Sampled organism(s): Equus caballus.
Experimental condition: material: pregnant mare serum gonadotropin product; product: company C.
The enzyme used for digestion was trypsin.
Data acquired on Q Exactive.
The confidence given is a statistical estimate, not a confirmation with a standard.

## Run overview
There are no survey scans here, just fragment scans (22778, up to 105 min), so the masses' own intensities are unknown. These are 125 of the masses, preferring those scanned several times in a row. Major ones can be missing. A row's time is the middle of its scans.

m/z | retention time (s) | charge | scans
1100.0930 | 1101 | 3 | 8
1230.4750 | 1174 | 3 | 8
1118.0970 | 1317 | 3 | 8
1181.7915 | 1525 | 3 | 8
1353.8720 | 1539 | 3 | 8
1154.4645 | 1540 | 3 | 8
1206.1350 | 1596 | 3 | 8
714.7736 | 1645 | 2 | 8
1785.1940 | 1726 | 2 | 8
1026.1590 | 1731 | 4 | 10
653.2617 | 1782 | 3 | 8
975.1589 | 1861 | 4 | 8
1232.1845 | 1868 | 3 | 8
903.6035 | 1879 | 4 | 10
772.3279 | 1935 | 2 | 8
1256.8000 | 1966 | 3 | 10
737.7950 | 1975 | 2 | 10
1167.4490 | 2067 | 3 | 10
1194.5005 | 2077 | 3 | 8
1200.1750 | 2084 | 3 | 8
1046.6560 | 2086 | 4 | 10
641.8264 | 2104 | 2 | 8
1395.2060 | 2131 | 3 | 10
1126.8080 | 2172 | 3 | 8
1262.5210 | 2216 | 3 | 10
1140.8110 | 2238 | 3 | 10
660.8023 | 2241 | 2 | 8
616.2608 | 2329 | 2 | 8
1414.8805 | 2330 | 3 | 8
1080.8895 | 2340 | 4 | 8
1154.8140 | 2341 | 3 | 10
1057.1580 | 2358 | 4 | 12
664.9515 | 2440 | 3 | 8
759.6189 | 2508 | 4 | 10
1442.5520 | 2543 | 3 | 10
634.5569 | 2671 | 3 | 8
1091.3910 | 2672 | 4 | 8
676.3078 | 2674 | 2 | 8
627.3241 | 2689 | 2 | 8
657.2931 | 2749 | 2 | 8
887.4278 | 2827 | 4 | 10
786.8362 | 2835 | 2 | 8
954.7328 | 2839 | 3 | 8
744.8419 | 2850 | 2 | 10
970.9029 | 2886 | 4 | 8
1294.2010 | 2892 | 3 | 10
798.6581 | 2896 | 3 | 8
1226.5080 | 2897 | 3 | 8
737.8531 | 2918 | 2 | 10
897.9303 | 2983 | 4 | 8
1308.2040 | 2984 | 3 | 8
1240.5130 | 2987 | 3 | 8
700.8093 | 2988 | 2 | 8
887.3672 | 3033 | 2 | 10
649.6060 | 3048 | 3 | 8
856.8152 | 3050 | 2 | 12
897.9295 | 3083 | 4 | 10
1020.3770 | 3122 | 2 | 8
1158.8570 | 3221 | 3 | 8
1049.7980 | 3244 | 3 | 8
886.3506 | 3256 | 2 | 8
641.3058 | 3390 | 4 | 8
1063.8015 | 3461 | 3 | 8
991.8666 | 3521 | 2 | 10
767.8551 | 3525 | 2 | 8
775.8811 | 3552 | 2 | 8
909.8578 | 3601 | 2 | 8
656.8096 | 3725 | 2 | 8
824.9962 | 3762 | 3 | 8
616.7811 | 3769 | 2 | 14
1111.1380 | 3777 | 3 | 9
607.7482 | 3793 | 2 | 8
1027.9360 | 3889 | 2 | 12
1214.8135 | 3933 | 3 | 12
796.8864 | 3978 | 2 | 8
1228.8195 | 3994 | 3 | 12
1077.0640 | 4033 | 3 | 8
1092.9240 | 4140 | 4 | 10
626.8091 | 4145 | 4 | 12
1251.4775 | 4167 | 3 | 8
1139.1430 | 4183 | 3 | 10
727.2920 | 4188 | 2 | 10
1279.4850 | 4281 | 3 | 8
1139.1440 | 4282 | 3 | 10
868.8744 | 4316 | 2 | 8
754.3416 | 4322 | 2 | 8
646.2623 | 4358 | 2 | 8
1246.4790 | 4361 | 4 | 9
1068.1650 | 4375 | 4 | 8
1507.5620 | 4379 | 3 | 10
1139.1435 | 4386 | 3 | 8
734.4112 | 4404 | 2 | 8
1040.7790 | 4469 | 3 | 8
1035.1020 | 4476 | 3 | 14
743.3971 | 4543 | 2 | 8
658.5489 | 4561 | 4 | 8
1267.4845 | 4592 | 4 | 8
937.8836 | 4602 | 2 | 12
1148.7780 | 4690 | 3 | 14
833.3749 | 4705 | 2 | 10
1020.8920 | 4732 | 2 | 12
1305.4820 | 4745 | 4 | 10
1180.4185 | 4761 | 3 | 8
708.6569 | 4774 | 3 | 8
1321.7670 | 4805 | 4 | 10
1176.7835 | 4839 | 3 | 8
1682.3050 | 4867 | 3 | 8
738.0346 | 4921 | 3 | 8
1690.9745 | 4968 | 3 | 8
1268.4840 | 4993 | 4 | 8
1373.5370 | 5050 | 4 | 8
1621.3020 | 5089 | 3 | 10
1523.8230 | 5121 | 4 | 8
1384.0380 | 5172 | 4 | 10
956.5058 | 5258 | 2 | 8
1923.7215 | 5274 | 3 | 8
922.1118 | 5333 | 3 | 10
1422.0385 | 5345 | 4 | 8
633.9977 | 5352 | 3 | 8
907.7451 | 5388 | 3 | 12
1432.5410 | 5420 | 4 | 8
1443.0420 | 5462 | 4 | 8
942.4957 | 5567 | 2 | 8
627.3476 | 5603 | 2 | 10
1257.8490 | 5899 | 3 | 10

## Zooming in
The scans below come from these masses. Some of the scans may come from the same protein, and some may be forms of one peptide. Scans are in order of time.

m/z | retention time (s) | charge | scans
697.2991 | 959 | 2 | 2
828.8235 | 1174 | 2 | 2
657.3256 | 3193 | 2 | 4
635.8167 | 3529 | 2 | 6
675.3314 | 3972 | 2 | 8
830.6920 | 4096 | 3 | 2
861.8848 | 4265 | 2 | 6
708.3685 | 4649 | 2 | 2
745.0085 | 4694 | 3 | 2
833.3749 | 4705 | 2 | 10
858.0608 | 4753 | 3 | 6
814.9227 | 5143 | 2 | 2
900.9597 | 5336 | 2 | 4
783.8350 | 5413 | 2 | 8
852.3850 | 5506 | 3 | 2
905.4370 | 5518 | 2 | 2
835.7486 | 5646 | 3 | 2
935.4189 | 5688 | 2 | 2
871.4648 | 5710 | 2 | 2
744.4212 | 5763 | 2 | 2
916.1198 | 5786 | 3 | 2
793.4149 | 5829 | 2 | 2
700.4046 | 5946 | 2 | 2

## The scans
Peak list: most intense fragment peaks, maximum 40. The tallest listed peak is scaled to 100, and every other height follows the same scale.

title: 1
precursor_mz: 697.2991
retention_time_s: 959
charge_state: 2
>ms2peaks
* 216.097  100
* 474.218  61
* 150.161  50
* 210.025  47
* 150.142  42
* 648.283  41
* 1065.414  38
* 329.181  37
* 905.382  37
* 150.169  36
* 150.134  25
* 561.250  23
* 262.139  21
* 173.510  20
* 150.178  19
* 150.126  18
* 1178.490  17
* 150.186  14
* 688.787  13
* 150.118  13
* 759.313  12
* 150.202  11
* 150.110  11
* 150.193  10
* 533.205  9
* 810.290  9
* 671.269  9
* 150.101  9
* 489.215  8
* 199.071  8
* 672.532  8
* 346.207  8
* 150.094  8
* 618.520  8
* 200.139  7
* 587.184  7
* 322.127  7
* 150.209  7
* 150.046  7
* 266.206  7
Fragment annotation:
262.139: y2 +DK
474.218: y4 +PD
561.250: y5 +S
648.283: y6 +S
905.382: y8 +EQ
1065.414: y9 +C[+57.0215]
533.205: y9²⁺
1178.490: y10 +L
216.097: b2 +TN
329.181: b3 +L
489.215: b4 +C[+57.0215]
759.313: y7-NH3
199.071: b2-NH3
688.787: precursor-NH3²⁺
Candidate peptides: {"TNLC[+57.0215]EQSSPDDK": "firm, 99%"}
Source protein: Podocalyxin (A0A3Q2IG74)

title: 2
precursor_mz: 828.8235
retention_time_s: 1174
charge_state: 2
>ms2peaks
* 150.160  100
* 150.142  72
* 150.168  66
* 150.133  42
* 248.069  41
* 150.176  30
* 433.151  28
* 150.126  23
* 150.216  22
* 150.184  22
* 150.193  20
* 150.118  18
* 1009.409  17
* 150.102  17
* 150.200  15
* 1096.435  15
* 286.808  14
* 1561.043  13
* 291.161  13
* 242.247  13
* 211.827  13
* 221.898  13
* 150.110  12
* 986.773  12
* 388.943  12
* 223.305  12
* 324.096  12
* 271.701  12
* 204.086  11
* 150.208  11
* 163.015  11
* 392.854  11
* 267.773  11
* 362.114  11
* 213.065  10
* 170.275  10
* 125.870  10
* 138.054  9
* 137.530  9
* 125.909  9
Fragment annotation:
1009.409: y9
1096.435: y10 +S
248.069: b2 +SC[+57.0215]
362.114: b3 +N
433.151: b4 +A
Candidate peptides: {"SC[+57.0215]NAQSDQGAMNDMK": "good, 90%"}
Source protein: Reversion-inducing cysteine-rich protein with Kazal motifs (RECK, A0A9L0R1M0)

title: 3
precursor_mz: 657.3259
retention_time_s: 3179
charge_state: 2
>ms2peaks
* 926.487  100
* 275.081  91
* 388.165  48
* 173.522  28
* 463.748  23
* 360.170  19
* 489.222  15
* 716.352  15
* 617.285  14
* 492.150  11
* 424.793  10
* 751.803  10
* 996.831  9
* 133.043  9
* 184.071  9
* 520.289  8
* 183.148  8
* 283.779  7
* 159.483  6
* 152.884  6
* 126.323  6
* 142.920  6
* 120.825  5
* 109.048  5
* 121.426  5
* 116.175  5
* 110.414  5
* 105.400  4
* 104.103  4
Fragment annotation:
489.222: y4
617.285: y5 +Q
716.352: y6 +V
926.487: y8 +PI
463.748: y8²⁺
520.289: y9²⁺ +L
275.081: b2 +C[+57.0215]N
388.165: b3 +L
133.043: a1
360.170: a3
Candidate peptides: {"C[+57.0215]NLPIVQGPC[+57.0215]R": "firm, 99%"}
Source protein: Protein AMBP (AMBP, A0A5F5PEG5)

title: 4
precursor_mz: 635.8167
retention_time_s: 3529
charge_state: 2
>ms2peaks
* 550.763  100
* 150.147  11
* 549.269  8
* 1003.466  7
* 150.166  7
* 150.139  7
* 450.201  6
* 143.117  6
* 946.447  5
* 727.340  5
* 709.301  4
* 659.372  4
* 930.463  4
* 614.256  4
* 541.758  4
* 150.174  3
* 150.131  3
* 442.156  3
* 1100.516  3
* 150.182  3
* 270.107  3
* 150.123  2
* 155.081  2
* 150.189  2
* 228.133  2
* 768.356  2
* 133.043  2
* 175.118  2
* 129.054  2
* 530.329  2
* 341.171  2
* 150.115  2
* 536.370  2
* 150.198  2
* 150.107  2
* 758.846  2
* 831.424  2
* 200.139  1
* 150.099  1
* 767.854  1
Fragment annotation:
175.118: y1 +R
530.329: y4 +ELL
659.372: y5 +E
831.424: y7 +GD
946.447: y8 +D
1003.466: y9 +G
1100.516: y10 +P
550.763: y10²⁺
541.758: y10-H2O²⁺
143.117: a2
155.081: internal PG
270.107: internal PGD
442.156: internal PGDGD
Candidate peptides: {"GIPGDGDEELLR": "firm, 99%"}
Source protein: Protein AMBP (AMBP, A0A5F5PEG5)

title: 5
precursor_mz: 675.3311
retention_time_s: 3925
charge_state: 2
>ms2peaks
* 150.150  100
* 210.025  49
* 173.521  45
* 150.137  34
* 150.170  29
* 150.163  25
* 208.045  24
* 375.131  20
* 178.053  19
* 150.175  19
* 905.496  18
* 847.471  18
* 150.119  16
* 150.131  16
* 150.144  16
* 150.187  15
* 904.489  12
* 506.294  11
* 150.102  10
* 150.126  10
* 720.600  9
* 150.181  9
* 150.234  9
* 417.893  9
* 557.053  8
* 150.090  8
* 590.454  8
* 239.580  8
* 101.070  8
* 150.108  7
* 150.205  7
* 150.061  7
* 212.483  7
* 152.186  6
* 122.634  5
Fragment annotation:
506.294: y4
847.471: y7 +PPF
904.489: y8 +G
375.131: b3 +MDQ
101.070: imm(Q)
Candidate peptides: {"MDQAGPPFPVYK": "good, 90%"}
Source protein: MANSC domain containing 1 (MANSC1, A0A5F5Q0C3)

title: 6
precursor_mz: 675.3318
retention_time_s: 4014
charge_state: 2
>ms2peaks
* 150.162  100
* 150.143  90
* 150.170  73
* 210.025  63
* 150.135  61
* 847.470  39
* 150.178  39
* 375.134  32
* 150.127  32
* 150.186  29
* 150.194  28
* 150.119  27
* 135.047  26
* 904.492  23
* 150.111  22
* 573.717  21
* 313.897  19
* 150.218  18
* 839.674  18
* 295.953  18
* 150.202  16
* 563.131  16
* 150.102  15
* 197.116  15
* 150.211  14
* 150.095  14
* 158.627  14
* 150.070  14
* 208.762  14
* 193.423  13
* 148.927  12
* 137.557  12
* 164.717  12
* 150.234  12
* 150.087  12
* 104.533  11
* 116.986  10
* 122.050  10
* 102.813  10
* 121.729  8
The same precursor as scan 5. Recurring here: scan 5's b3, y7 and y8.
Fragment annotation:
847.470: y7
904.492: y8 +G
375.134: b3 +MDQ
Candidate peptides: {"MDQAGPPFPVYK": "tentative, 60%"}
Source protein: MANSC domain containing 1 (MANSC1, A0A5F5Q0C3), if the peptide is right

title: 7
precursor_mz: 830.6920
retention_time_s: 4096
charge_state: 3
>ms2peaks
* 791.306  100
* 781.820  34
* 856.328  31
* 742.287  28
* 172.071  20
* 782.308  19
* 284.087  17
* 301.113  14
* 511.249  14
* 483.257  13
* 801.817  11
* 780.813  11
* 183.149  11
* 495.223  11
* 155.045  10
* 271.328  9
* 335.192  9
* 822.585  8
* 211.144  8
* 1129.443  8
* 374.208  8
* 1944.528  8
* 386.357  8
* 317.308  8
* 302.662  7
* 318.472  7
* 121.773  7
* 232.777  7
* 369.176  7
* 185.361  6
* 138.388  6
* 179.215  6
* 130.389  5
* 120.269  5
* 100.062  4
Fragment annotation:
335.192: y3 +STK
495.223: y4 +C[+57.0215]
742.287: y6 +SC[+57.0215]
856.328: y7 +N
1129.443: y9 +C[+57.0215]I
801.817: y13²⁺
172.071: b2 +GN
301.113: b3 +E
511.249: b5 +PI
155.045: b2-NH3
284.087: b3-NH3
483.257: a5
374.208: internal PIY
Candidate peptides: {"GNEPIYTLTQEDC[+57.0215]INSC[+57.0215]C[+57.0215]STK": "good, 90%"}
Source protein: MANSC domain containing 1 (MANSC1, A0A5F5Q0C3)

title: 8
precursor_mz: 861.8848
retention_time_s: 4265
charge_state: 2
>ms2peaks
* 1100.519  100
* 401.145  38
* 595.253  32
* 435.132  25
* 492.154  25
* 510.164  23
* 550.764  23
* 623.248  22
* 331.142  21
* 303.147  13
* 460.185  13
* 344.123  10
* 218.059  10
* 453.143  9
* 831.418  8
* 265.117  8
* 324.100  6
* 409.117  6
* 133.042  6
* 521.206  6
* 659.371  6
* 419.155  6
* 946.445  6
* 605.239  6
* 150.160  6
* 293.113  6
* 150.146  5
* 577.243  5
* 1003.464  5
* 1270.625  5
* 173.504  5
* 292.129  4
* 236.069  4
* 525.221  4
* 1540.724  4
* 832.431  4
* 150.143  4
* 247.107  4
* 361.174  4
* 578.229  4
Against scan 4, the neutral mass is about 452.14 Da heavier. Recurring here: that scan's y5, y7, y8, y9, y10 and y10²⁺.
Fragment annotation:
659.371: y5
831.418: y7 +GD
946.445: y8 +D
1003.464: y9 +G
1100.519: y10 +P
550.764: y10²⁺
1270.625: y12 +GI
293.113: b2 +EY
453.143: b3 +C[+57.0215]
510.164: b4 +G
623.248: b5 +I
435.132: b3-H2O
492.154: b4-H2O
605.239: b5-H2O
265.117: a2
595.253: a5
218.059: internal C[+57.0215]G
324.100: internal YC[+57.0215]
331.142: internal C[+57.0215]GI
133.042: imm(C(cam))
Candidate peptides: {"EYC[+57.0215]GIPGDGDEELLR": "firm, 99%"}
Source protein: Protein AMBP (AMBP, A0A5F5PEG5)

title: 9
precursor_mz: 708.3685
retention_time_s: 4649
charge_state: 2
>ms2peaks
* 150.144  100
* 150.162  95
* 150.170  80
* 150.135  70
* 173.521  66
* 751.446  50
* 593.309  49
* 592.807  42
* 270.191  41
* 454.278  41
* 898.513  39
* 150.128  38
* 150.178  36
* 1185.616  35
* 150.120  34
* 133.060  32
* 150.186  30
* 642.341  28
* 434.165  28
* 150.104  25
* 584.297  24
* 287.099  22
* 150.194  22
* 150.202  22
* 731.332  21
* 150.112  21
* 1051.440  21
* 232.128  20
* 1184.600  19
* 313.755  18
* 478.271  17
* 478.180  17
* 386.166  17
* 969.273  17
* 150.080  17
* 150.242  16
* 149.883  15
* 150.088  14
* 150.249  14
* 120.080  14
Fragment annotation:
133.060: y1 +N
232.128: y2 +V
270.191: b2 +RL
454.278: b4 +PS
751.446: b7 +PSL
898.513: b8 +F
478.271: b9²⁺ +G
1184.600: b11 +ND
592.807: b11²⁺
642.341: b12²⁺ +V
584.297: b11-NH3²⁺
287.099: internal GND
386.166: internal GNDV
434.165: internal FGND
120.080: imm(F)
593.309: b11²⁺ M+1
Candidate peptides: {"RLPSPSLFGNDVN": "firm, 99%"}
Source protein: Maltase-glucoamylase (MGAM, A0A3Q2LDB5)

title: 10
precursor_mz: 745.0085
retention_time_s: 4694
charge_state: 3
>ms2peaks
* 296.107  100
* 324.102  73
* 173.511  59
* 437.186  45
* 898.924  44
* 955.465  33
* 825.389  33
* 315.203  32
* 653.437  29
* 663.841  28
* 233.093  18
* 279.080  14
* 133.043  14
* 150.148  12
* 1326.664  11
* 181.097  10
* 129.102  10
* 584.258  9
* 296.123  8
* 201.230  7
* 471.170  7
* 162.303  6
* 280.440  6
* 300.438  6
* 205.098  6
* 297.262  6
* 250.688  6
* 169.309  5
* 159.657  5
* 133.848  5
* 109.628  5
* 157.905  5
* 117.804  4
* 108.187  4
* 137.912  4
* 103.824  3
Fragment annotation:
315.203: y3 +PAK
653.437: y6 +PLK
1326.664: y12
663.841: y12²⁺
825.389: y14²⁺ +YC[+57.0215]
898.924: y15²⁺ +F
955.465: y16²⁺ +L
324.102: b2 +C[+57.0215]Y
437.186: b3 +L
584.258: b4 +F
129.102: y1-H2O
133.043: a1
296.107: a2
471.170: internal FYC[+57.0215]
Candidate peptides: {"C[+57.0215]YLFYC[+57.0215]PSEEAC[+57.0215]PLKPAK": "good, 90%"}
Source protein: MANSC domain containing 1 (MANSC1, A0A5F5Q0C3)

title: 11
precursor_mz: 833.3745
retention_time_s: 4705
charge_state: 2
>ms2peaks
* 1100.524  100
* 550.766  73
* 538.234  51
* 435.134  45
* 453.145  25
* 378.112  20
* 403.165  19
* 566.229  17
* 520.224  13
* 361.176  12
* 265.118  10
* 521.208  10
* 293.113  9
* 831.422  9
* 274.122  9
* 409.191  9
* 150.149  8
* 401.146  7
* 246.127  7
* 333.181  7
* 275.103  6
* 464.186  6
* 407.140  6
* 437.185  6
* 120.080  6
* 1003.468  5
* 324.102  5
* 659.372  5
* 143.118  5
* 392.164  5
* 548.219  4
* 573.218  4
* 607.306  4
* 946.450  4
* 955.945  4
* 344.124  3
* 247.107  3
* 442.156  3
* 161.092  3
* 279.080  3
Relative to scan 8, this peptide measures about 57.02 Da lighter. The peaks in common include scan 8's b2, y5, y7, y8, y9, y10 and y10²⁺. Shifted by that mass: scan 8's b4 to 453.145, b5 to 566.229.
Fragment annotation:
659.372: y5
831.422: y7 +GD
946.450: y8 +D
1003.468: y9 +G
1100.524: y10 +P
550.766: y10²⁺
607.306: y11²⁺ +I
293.113: b2 +EY
453.145: b4 +CG
566.229: b5 +I
275.103: b2-H2O
378.112: b3-H2O
435.134: b4-H2O
548.219: b5-H2O
265.118: a2
538.234: a5
274.122: internal CGI
324.102: internal YCG
437.185: internal YCGI
442.156: internal PGDGD
Candidate peptides: {"EYCGIPGDGDEELLR": "firm, 99%"}
Source protein: Protein AMBP (AMBP, A0A5F5PEG5)

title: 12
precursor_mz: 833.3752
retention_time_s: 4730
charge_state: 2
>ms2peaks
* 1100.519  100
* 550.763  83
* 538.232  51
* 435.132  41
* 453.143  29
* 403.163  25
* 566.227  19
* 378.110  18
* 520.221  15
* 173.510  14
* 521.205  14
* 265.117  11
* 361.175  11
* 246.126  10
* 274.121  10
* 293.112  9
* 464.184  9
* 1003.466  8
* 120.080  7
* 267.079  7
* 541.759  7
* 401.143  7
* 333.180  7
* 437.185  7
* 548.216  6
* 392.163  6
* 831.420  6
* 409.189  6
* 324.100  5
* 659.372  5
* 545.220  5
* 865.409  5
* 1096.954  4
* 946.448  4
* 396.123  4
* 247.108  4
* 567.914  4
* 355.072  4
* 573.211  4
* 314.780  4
The same precursor as scan 11 and at about the same time. Shared peaks include that scan's b4, b5, y5, y7, y8, y9, y10 and y10²⁺.
Fragment annotation:
659.372: y5
831.420: y7 +GD
946.448: y8 +D
1003.466: y9 +G
1100.519: y10 +P
550.763: y10²⁺
293.112: b2 +EY
396.123: b3 +C
453.143: b4 +G
566.227: b5 +I
541.759: y10-H2O²⁺
378.110: b3-H2O
435.132: b4-H2O
548.216: b5-H2O
265.117: a2
538.232: a5
267.079: internal YC
274.121: internal CGI
324.100: internal YCG
437.185: internal YCGI
Candidate peptides: {"EYCGIPGDGDEELLR": "firm, 99%"}
Source protein: Protein AMBP (AMBP, A0A5F5PEG5)

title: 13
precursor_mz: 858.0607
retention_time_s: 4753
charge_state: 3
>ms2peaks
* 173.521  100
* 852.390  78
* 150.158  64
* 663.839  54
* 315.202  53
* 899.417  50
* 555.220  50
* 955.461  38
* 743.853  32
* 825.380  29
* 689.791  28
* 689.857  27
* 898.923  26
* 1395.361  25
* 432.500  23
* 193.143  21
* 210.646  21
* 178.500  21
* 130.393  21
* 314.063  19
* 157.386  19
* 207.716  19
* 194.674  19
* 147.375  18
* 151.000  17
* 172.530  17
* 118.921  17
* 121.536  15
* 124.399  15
Against scan 10, the neutral mass is about 339.16 Da heavier. Shared peaks include that scan's y3, y12²⁺, y14²⁺, y15²⁺ and y16²⁺.
Fragment annotation:
315.202: y3 +PAK
663.839: y12²⁺
743.853: y13²⁺ +C[+57.0215]
825.380: y14²⁺ +Y
898.923: y15²⁺ +F
955.461: y16²⁺ +L
852.390: precursor-NH3³⁺
899.417: y15²⁺ M+1
Candidate peptides: {"QPNC[+57.0215]YLFYC[+57.0215]PSEEAC[+57.0215]PLKPAK": "good, 90%"}
Source protein: MANSC domain containing 1 (MANSC1, A0A5F5Q0C3)

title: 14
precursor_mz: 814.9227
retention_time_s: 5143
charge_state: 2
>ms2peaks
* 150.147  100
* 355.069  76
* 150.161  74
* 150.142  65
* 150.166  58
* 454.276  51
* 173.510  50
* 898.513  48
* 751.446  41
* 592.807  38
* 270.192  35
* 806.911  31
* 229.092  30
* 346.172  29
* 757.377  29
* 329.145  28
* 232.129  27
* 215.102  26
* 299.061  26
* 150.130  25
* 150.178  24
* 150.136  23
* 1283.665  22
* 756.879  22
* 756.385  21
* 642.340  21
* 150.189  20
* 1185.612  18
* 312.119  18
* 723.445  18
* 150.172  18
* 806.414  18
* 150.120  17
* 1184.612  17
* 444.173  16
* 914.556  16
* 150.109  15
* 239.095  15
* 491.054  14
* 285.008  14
Against scan 9, this peptide measures about 213.11 Da heavier. Recurring here: that scan's b2, b4, b7, b8, b11, b11²⁺ and b12²⁺. Moved by the same mass: scan 9's y1 to 346.172 (y3 here).
Fragment annotation:
232.129: y2 +NV
346.172: y3 +N
270.192: b2 +RL
454.276: b4 +PS
751.446: b7 +PSL
898.513: b8 +F
1184.612: b11 +GND
592.807: b11²⁺
1283.665: b12 +V
642.340: b12²⁺
756.385: b14²⁺ +NN
215.102: y2-NH3
329.145: y3-NH3
723.445: a7
806.414: precursor-NH3²⁺
806.911: precursor-NH3²⁺ M+1
1185.612: b11 M+1
Candidate peptides: {"RLPSPSLFGNDVNNV": "firm, 99%"}
Source protein: Maltase-glucoamylase (MGAM, A0A3Q2LDB5)

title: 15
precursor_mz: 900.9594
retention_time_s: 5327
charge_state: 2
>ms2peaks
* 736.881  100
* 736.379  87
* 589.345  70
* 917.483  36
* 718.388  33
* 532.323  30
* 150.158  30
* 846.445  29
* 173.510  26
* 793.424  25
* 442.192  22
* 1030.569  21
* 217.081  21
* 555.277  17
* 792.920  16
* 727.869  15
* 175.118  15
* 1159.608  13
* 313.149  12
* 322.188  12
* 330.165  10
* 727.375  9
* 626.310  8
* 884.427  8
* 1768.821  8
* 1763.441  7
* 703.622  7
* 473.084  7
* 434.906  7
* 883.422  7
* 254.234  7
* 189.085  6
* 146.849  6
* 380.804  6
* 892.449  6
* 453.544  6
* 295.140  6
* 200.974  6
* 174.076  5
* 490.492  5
Fragment annotation:
175.118: y1 +R
322.188: y2 +F
532.323: y4 +PL
589.345: y5 +G
718.388: y6 +E
846.445: y7 +Q
917.483: y8 +A
1030.569: y9 +L
1159.608: y10 +E
736.379: y13²⁺ +PSQ
792.920: y14²⁺ +L
217.081: b2 +TD
330.165: b3 +L
884.427: b8
727.375: y13-H2O²⁺
727.869: y13-NH3²⁺
189.085: a2
892.449: precursor-NH3²⁺
295.140: internal PSQ-H2O
313.149: internal PSQ
442.192: internal PSQE
555.277: internal PSQEL
626.310: internal PSQELA
736.881: y13²⁺ M+1
793.424: y14²⁺ M+1
Candidate peptides: {"TDLPSQELAQEGPLFR": "firm, 99%"}
Source protein: MANSC domain containing 1 (MANSC1, A0A5F5Q0C3)

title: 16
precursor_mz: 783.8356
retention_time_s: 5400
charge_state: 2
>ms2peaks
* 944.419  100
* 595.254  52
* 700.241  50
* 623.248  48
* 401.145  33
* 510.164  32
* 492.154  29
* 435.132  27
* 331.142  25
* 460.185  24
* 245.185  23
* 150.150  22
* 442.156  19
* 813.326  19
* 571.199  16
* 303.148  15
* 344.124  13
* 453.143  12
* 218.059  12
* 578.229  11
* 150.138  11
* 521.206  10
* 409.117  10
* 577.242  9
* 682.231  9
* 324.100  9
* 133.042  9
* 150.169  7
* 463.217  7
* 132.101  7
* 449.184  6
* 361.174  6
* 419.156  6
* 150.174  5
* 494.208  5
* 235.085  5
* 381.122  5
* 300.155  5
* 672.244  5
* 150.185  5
Relative to scan 8, the neutral mass is about 156.10 Da lighter. Shared peaks include that scan's b3, b4 and b5. Moved by the same mass: that scan's y10 to 944.419 (y9 here).
Fragment annotation:
132.101: y1 +L
245.185: y2 +L
944.419: y9
453.143: b3 +EYC[+57.0215]
510.164: b4 +G
623.248: b5 +I
435.132: b3-H2O
492.154: b4-H2O
595.254: a5
331.142: internal C[+57.0215]GI
381.122: internal YC[+57.0215]G
442.156: internal PGDGD
494.208: internal YC[+57.0215]GI
571.199: internal PGDGDE
133.042: imm(C(cam))
Candidate peptides: {"EYC[+57.0215]GIPGDGDEELL": "good, 90%"}
Source protein: Protein AMBP (AMBP, A0A5F5PEG5)

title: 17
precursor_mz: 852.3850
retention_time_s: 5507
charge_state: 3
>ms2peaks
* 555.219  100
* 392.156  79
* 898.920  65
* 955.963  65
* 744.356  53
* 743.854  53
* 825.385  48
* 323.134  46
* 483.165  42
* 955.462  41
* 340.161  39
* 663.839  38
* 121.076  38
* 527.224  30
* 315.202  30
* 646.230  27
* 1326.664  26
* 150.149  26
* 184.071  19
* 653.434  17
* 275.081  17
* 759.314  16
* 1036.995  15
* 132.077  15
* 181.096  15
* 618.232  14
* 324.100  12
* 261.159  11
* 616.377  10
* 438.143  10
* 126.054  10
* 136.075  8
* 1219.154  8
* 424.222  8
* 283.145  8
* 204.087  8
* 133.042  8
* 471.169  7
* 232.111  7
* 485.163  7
Relative to scan 13, the neutral mass is about 17.03 Da lighter. Shared peaks include scan 13's y3, y12²⁺, y13²⁺, y14²⁺, y15²⁺ and y16²⁺.
Fragment annotation:
315.202: y3 +PAK
653.434: y6 +PLK
1326.664: y12
663.839: y12²⁺
743.854: y13²⁺ +C[+57.0215]
825.385: y14²⁺ +Y
898.920: y15²⁺ +F
955.462: y16²⁺ +L
1036.995: y17²⁺ +Y
323.134: b3 +[-17.0265]-QPN
483.165: b4 +C[+57.0215]
646.230: b5 +Y
759.314: b6 +L
181.096: a2
618.232: a5
261.159: internal LF
275.081: internal NC[+57.0215]
324.100: internal C[+57.0215]Y
424.222: internal YLF
438.143: internal NC[+57.0215]Y
471.169: internal FYC[+57.0215]
133.042: imm(C(cam))
136.075: imm(Y)
744.356: y13²⁺ M+1
955.963: y16²⁺ M+1
Candidate peptides: {"[-17.0265]-QPNC[+57.0215]YLFYC[+57.0215]PSEEAC[+57.0215]PLKPAK": "good, 90%"}
Source protein: MANSC domain containing 1 (MANSC1, A0A5F5Q0C3)

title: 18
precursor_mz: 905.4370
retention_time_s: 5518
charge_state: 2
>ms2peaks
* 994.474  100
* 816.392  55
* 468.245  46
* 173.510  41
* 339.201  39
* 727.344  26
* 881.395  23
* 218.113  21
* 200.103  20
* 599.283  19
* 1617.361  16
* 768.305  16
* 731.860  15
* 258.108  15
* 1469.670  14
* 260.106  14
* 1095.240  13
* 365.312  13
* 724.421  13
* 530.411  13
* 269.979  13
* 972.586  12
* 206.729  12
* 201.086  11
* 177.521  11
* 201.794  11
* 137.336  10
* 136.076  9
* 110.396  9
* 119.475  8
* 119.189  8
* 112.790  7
Fragment annotation:
218.113: y2 +QA
816.392: y7
768.305: b6
881.395: b7 +L
994.474: b8 +I
200.103: y2-H2O
201.086: y2-NH3
339.201: internal PIQ
468.245: internal PIQE
599.283: internal PIQEM
727.344: internal PIQEMQ
Candidate peptides: {"DQC[+57.0215]HVQLIPIQEMQA": "good, 85%"}
Source protein: Podocalyxin (A0A3Q2IG74)

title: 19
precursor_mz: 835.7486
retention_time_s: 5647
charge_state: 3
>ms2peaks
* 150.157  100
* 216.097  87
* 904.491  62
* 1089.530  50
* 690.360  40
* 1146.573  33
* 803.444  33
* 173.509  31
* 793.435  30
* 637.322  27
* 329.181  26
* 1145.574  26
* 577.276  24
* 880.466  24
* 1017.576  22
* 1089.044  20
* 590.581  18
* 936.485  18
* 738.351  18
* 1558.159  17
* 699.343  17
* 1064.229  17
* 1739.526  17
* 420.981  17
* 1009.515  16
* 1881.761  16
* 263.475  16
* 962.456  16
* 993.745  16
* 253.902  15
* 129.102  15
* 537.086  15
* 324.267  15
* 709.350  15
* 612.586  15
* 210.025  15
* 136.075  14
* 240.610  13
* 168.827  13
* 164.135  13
Fragment annotation:
577.276: y5
690.360: y6 +L
803.444: y7 +I
904.491: y8 +T
1017.576: y9 +I
793.435: y14²⁺
880.466: y16²⁺ +SS
1145.574: y20²⁺
216.097: b2 +TN
329.181: b3 +L
129.102: y1-H2O
Candidate peptides: {"TNLC[+57.0215]EQSSPDDKLITILC[+57.0215]QAAK": "good, 90%"}
Source protein: Podocalyxin (A0A3Q2IG74)

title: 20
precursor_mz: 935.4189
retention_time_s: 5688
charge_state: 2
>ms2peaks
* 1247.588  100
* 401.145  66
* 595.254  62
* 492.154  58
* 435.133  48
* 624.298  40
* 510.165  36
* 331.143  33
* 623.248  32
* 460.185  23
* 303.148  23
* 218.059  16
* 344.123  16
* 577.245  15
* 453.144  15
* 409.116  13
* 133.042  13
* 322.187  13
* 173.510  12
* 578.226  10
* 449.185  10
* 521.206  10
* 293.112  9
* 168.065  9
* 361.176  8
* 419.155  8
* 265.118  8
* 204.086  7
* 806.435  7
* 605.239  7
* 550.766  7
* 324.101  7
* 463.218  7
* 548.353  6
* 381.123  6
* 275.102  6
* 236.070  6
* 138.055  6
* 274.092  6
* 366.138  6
Compared with scan 8, the neutral mass is about 147.07 Da heavier. Shared peaks include that scan's b2, b3, b4 and b5. Moved by the same mass, divided by the ion's charge: scan 8's y5 to 806.435 (y6 here), y10 to 1247.588 (y11 here), y10²⁺ to 624.298 (y11²⁺ here).
Fragment annotation:
322.187: y2 +RF
548.353: y4 +LL
806.435: y6 +EE
1247.588: y11
624.298: y11²⁺
293.112: b2 +EY
453.144: b3 +C[+57.0215]
510.165: b4 +G
623.248: b5 +I
275.102: b2-H2O
435.133: b3-H2O
492.154: b4-H2O
605.239: b5-H2O
265.118: a2
595.254: a5
218.059: internal C[+57.0215]G
324.101: internal YC[+57.0215]
331.143: internal C[+57.0215]GI
381.123: internal YC[+57.0215]G
133.042: imm(C(cam))
Candidate peptides: {"EYC[+57.0215]GIPGDGDEELLRF": "good, 90%"}
Source protein: Protein AMBP (AMBP, A0A5F5PEG5)

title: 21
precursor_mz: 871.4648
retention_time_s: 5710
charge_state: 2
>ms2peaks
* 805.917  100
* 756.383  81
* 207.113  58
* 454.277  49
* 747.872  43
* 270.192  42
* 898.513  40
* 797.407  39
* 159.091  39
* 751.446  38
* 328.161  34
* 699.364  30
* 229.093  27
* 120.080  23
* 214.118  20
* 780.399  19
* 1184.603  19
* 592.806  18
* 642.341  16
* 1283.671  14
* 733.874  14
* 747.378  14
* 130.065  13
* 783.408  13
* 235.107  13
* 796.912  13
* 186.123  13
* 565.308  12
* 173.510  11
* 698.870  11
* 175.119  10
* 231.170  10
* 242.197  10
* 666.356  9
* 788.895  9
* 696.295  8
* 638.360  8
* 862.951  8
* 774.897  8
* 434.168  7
Against scan 14, the neutral mass is about 113.08 Da heavier. Shared peaks include that scan's b4, b7, b8, b11, b11²⁺, b12, b12²⁺ and b14²⁺.
Fragment annotation:
231.170: y2 +VL
270.192: b2 +RL
454.277: b4 +PS
638.360: b6 +PS
751.446: b7 +L
898.513: b8 +F
1184.603: b11 +GND
592.806: b11²⁺
1283.671: b12 +V
642.341: b12²⁺
699.364: b13²⁺ +N
756.383: b14²⁺ +N
805.917: b15²⁺ +V
747.378: b14-H2O²⁺
747.872: b14-NH3²⁺
796.912: b15-H2O²⁺
797.407: b15-NH3²⁺
242.197: a2
862.951: precursor-NH3²⁺
186.123: internal VN-CO
214.118: internal VN
229.093: internal NN
328.161: internal VNN
434.168: internal FGND
120.080: imm(F)
Candidate peptides: {"RLPSPSLFGNDVNNVL": "firm, 99%"}
Source protein: Maltase-glucoamylase (MGAM, A0A3Q2LDB5)

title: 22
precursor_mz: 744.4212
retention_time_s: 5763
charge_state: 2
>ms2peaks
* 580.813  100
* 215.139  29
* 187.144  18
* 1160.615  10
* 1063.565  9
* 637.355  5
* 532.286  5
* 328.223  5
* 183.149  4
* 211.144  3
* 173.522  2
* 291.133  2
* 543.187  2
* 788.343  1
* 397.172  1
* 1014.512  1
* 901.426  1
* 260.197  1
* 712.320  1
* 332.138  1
Fragment annotation:
260.197: y2 +LK
1063.565: y9
532.286: y9²⁺
1160.615: y10 +P
580.813: y10²⁺
637.355: y11²⁺ +L
215.139: b2 +TI
328.223: b3 +L
187.144: a2
183.149: internal LP-CO
211.144: internal LP
397.172: internal PPSD
Candidate peptides: {"TILPPSDVYELLK": "good, 90%"}
Source protein: Podocalyxin (A0A3Q2IG74)

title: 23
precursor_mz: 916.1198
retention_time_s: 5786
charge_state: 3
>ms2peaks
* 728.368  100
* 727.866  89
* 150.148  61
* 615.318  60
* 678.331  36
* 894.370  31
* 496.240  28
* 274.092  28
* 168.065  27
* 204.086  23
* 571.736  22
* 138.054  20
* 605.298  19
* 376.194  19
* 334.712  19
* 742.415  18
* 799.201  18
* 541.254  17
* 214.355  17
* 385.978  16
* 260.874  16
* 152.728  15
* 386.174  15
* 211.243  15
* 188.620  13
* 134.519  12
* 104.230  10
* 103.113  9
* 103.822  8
Fragment annotation:
376.194: y3 +SNR
605.298: y5 +QT
894.370: y7 +EC[+57.0215]
742.415: b7
Candidate peptides: {"LPSPSLFGNDVNNVLLTAEC[+57.0215]QTSNR": "tentative, 60%"}
Source protein: Maltase-glucoamylase (MGAM, A0A3Q2LDB5), if the peptide is right

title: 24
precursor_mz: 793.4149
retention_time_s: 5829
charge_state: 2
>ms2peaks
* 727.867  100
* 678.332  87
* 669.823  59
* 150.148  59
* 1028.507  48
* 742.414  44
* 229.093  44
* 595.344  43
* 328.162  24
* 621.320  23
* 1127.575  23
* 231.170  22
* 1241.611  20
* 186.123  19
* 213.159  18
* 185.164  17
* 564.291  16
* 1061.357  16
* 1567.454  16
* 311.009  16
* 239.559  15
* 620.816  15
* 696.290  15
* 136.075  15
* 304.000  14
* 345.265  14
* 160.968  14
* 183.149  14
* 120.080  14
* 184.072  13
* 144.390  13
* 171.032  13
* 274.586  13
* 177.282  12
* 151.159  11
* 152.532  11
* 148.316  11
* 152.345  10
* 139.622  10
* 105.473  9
Relative to scan 21, the neutral mass is about 156.10 Da lighter. Shared peaks include that scan's y2. Shifted by that mass: scan 21's b7 to 595.344 (b6 here), b8 to 742.414 (b7 here), b11 to 1028.507 (b10 here), b12 to 1127.575 (b11 here).
Fragment annotation:
231.170: y2 +VL
595.344: b6
742.414: b7 +F
1028.507: b10 +GND
1127.575: b11 +V
1241.611: b12 +N
213.159: y2-H2O
183.149: a2
328.162: internal VNN
120.080: imm(F)
Candidate peptides: {"LPSPSLFGNDVNNVL": "good, 90%"}
Source protein: Maltase-glucoamylase (MGAM, A0A3Q2LDB5)

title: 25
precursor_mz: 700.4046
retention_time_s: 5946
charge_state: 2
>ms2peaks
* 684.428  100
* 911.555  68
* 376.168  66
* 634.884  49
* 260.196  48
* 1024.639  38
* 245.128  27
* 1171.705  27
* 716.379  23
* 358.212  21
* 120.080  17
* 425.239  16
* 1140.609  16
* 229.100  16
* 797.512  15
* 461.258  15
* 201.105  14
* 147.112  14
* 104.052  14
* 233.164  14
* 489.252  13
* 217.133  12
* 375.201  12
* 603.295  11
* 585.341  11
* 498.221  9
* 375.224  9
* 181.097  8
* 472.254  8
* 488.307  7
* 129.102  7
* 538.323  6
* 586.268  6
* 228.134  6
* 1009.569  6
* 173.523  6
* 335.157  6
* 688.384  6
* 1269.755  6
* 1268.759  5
Fragment annotation:
147.112: y1 +K
260.196: y2 +I
375.224: y3 +D
488.307: y4 +L
684.428: y6 +PV
797.512: y7 +I
911.555: y8 +N
1024.639: y9 +I
1171.705: y10 +F
1268.759: y11 +P
634.884: y11²⁺
229.100: b2 +MP
376.168: b3 +F
489.252: b4 +I
603.295: b5 +N
716.379: b6 +I
1140.609: b10
129.102: y1-H2O
586.268: b5-NH3
201.105: a2
461.258: a4
688.384: a6
217.133: internal PF-CO
228.134: internal IN
245.128: internal PF
358.212: internal PFI
375.201: internal FIN
425.239: internal PVLD
472.254: internal PFIN
538.323: internal PVLDI
585.341: internal PFINI
104.052: imm(M)
120.080: imm(F)
1269.755: y11 M+1
Candidate peptides: {"MPFINIPVLDIK": "firm, 99%"}
Source protein: Reversion-inducing cysteine-rich protein with Kazal motifs (RECK, A0A9L0R1M0)

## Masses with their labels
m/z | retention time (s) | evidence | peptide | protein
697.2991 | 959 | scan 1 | TNLC[+57.0215]EQSSPDDK | Podocalyxin (A0A3Q2IG74)
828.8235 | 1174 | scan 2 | SC[+57.0215]NAQSDQGAMNDMK | RECK
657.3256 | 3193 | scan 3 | C[+57.0215]NLPIVQGPC[+57.0215]R | AMBP
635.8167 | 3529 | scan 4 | GIPGDGDEELLR | AMBP
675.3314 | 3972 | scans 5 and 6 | MDQAGPPFPVYK | MANSC1
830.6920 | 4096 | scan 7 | GNEPIYTLTQEDC[+57.0215]INSC[+57.0215]C[+57.0215]STK | MANSC1
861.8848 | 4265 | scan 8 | EYC[+57.0215]GIPGDGDEELLR | AMBP
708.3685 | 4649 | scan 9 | RLPSPSLFGNDVN | MGAM
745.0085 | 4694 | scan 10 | C[+57.0215]YLFYC[+57.0215]PSEEAC[+57.0215]PLKPAK | MANSC1
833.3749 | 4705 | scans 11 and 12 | EYCGIPGDGDEELLR | AMBP
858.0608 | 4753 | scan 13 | QPNC[+57.0215]YLFYC[+57.0215]PSEEAC[+57.0215]PLKPAK | MANSC1
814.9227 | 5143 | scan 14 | RLPSPSLFGNDVNNV | MGAM
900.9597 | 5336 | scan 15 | TDLPSQELAQEGPLFR | MANSC1
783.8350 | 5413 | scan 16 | EYC[+57.0215]GIPGDGDEELL | AMBP
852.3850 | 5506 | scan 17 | [-17.0265]-QPNC[+57.0215]YLFYC[+57.0215]PSEEAC[+57.0215]PLKPAK | MANSC1
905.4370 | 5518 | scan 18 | DQC[+57.0215]HVQLIPIQEMQA | Podocalyxin (A0A3Q2IG74)
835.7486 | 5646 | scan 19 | TNLC[+57.0215]EQSSPDDKLITILC[+57.0215]QAAK | Podocalyxin (A0A3Q2IG74)
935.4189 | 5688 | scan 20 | EYC[+57.0215]GIPGDGDEELLRF | AMBP
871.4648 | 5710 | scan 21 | RLPSPSLFGNDVNNVL | MGAM
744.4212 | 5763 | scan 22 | TILPPSDVYELLK | Podocalyxin (A0A3Q2IG74)
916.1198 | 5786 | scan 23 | LPSPSLFGNDVNNVLLTAEC[+57.0215]QTSNR (uncertain) | MGAM, if the peptide is right
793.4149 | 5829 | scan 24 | LPSPSLFGNDVNNVL | MGAM
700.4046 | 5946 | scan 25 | MPFINIPVLDIK | RECK

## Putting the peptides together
- Scans 1, 18, 19 and 22: 4 peptides of Podocalyxin (A0A3Q2IG74). These scans cover residues 582-603, 611-625 and 635-647 of its 776 residues.
- Scans 2 and 25: 2 peptides of Reversion-inducing cysteine-rich protein with Kazal motifs (RECK, A0A9L0R1M0). These scans cover residues 345-359 and 368-379 of its 946 residues.
- Scans 3, 4, 8, 11, 12, 16 and 20: 5 peptides of Protein AMBP (AMBP, A0A5F5PEG5). These scans cover residues 287-297 and 335-350 of its 352 residues.
- Scans 5, 7, 10, 13, 15 and 17: 5 peptides of MANSC domain containing 1 (MANSC1, A0A5F5Q0C3). These scans cover residues 17-37, 58-78, 95-110 and 155-166 of its 399 residues. Scan 6 may belong here too.
- Scans 9, 14, 21 and 24: 4 peptides of Maltase-glucoamylase (MGAM, A0A3Q2LDB5). These scans cover residues 185-200 of its 1885 residues. Scan 23 may belong here too.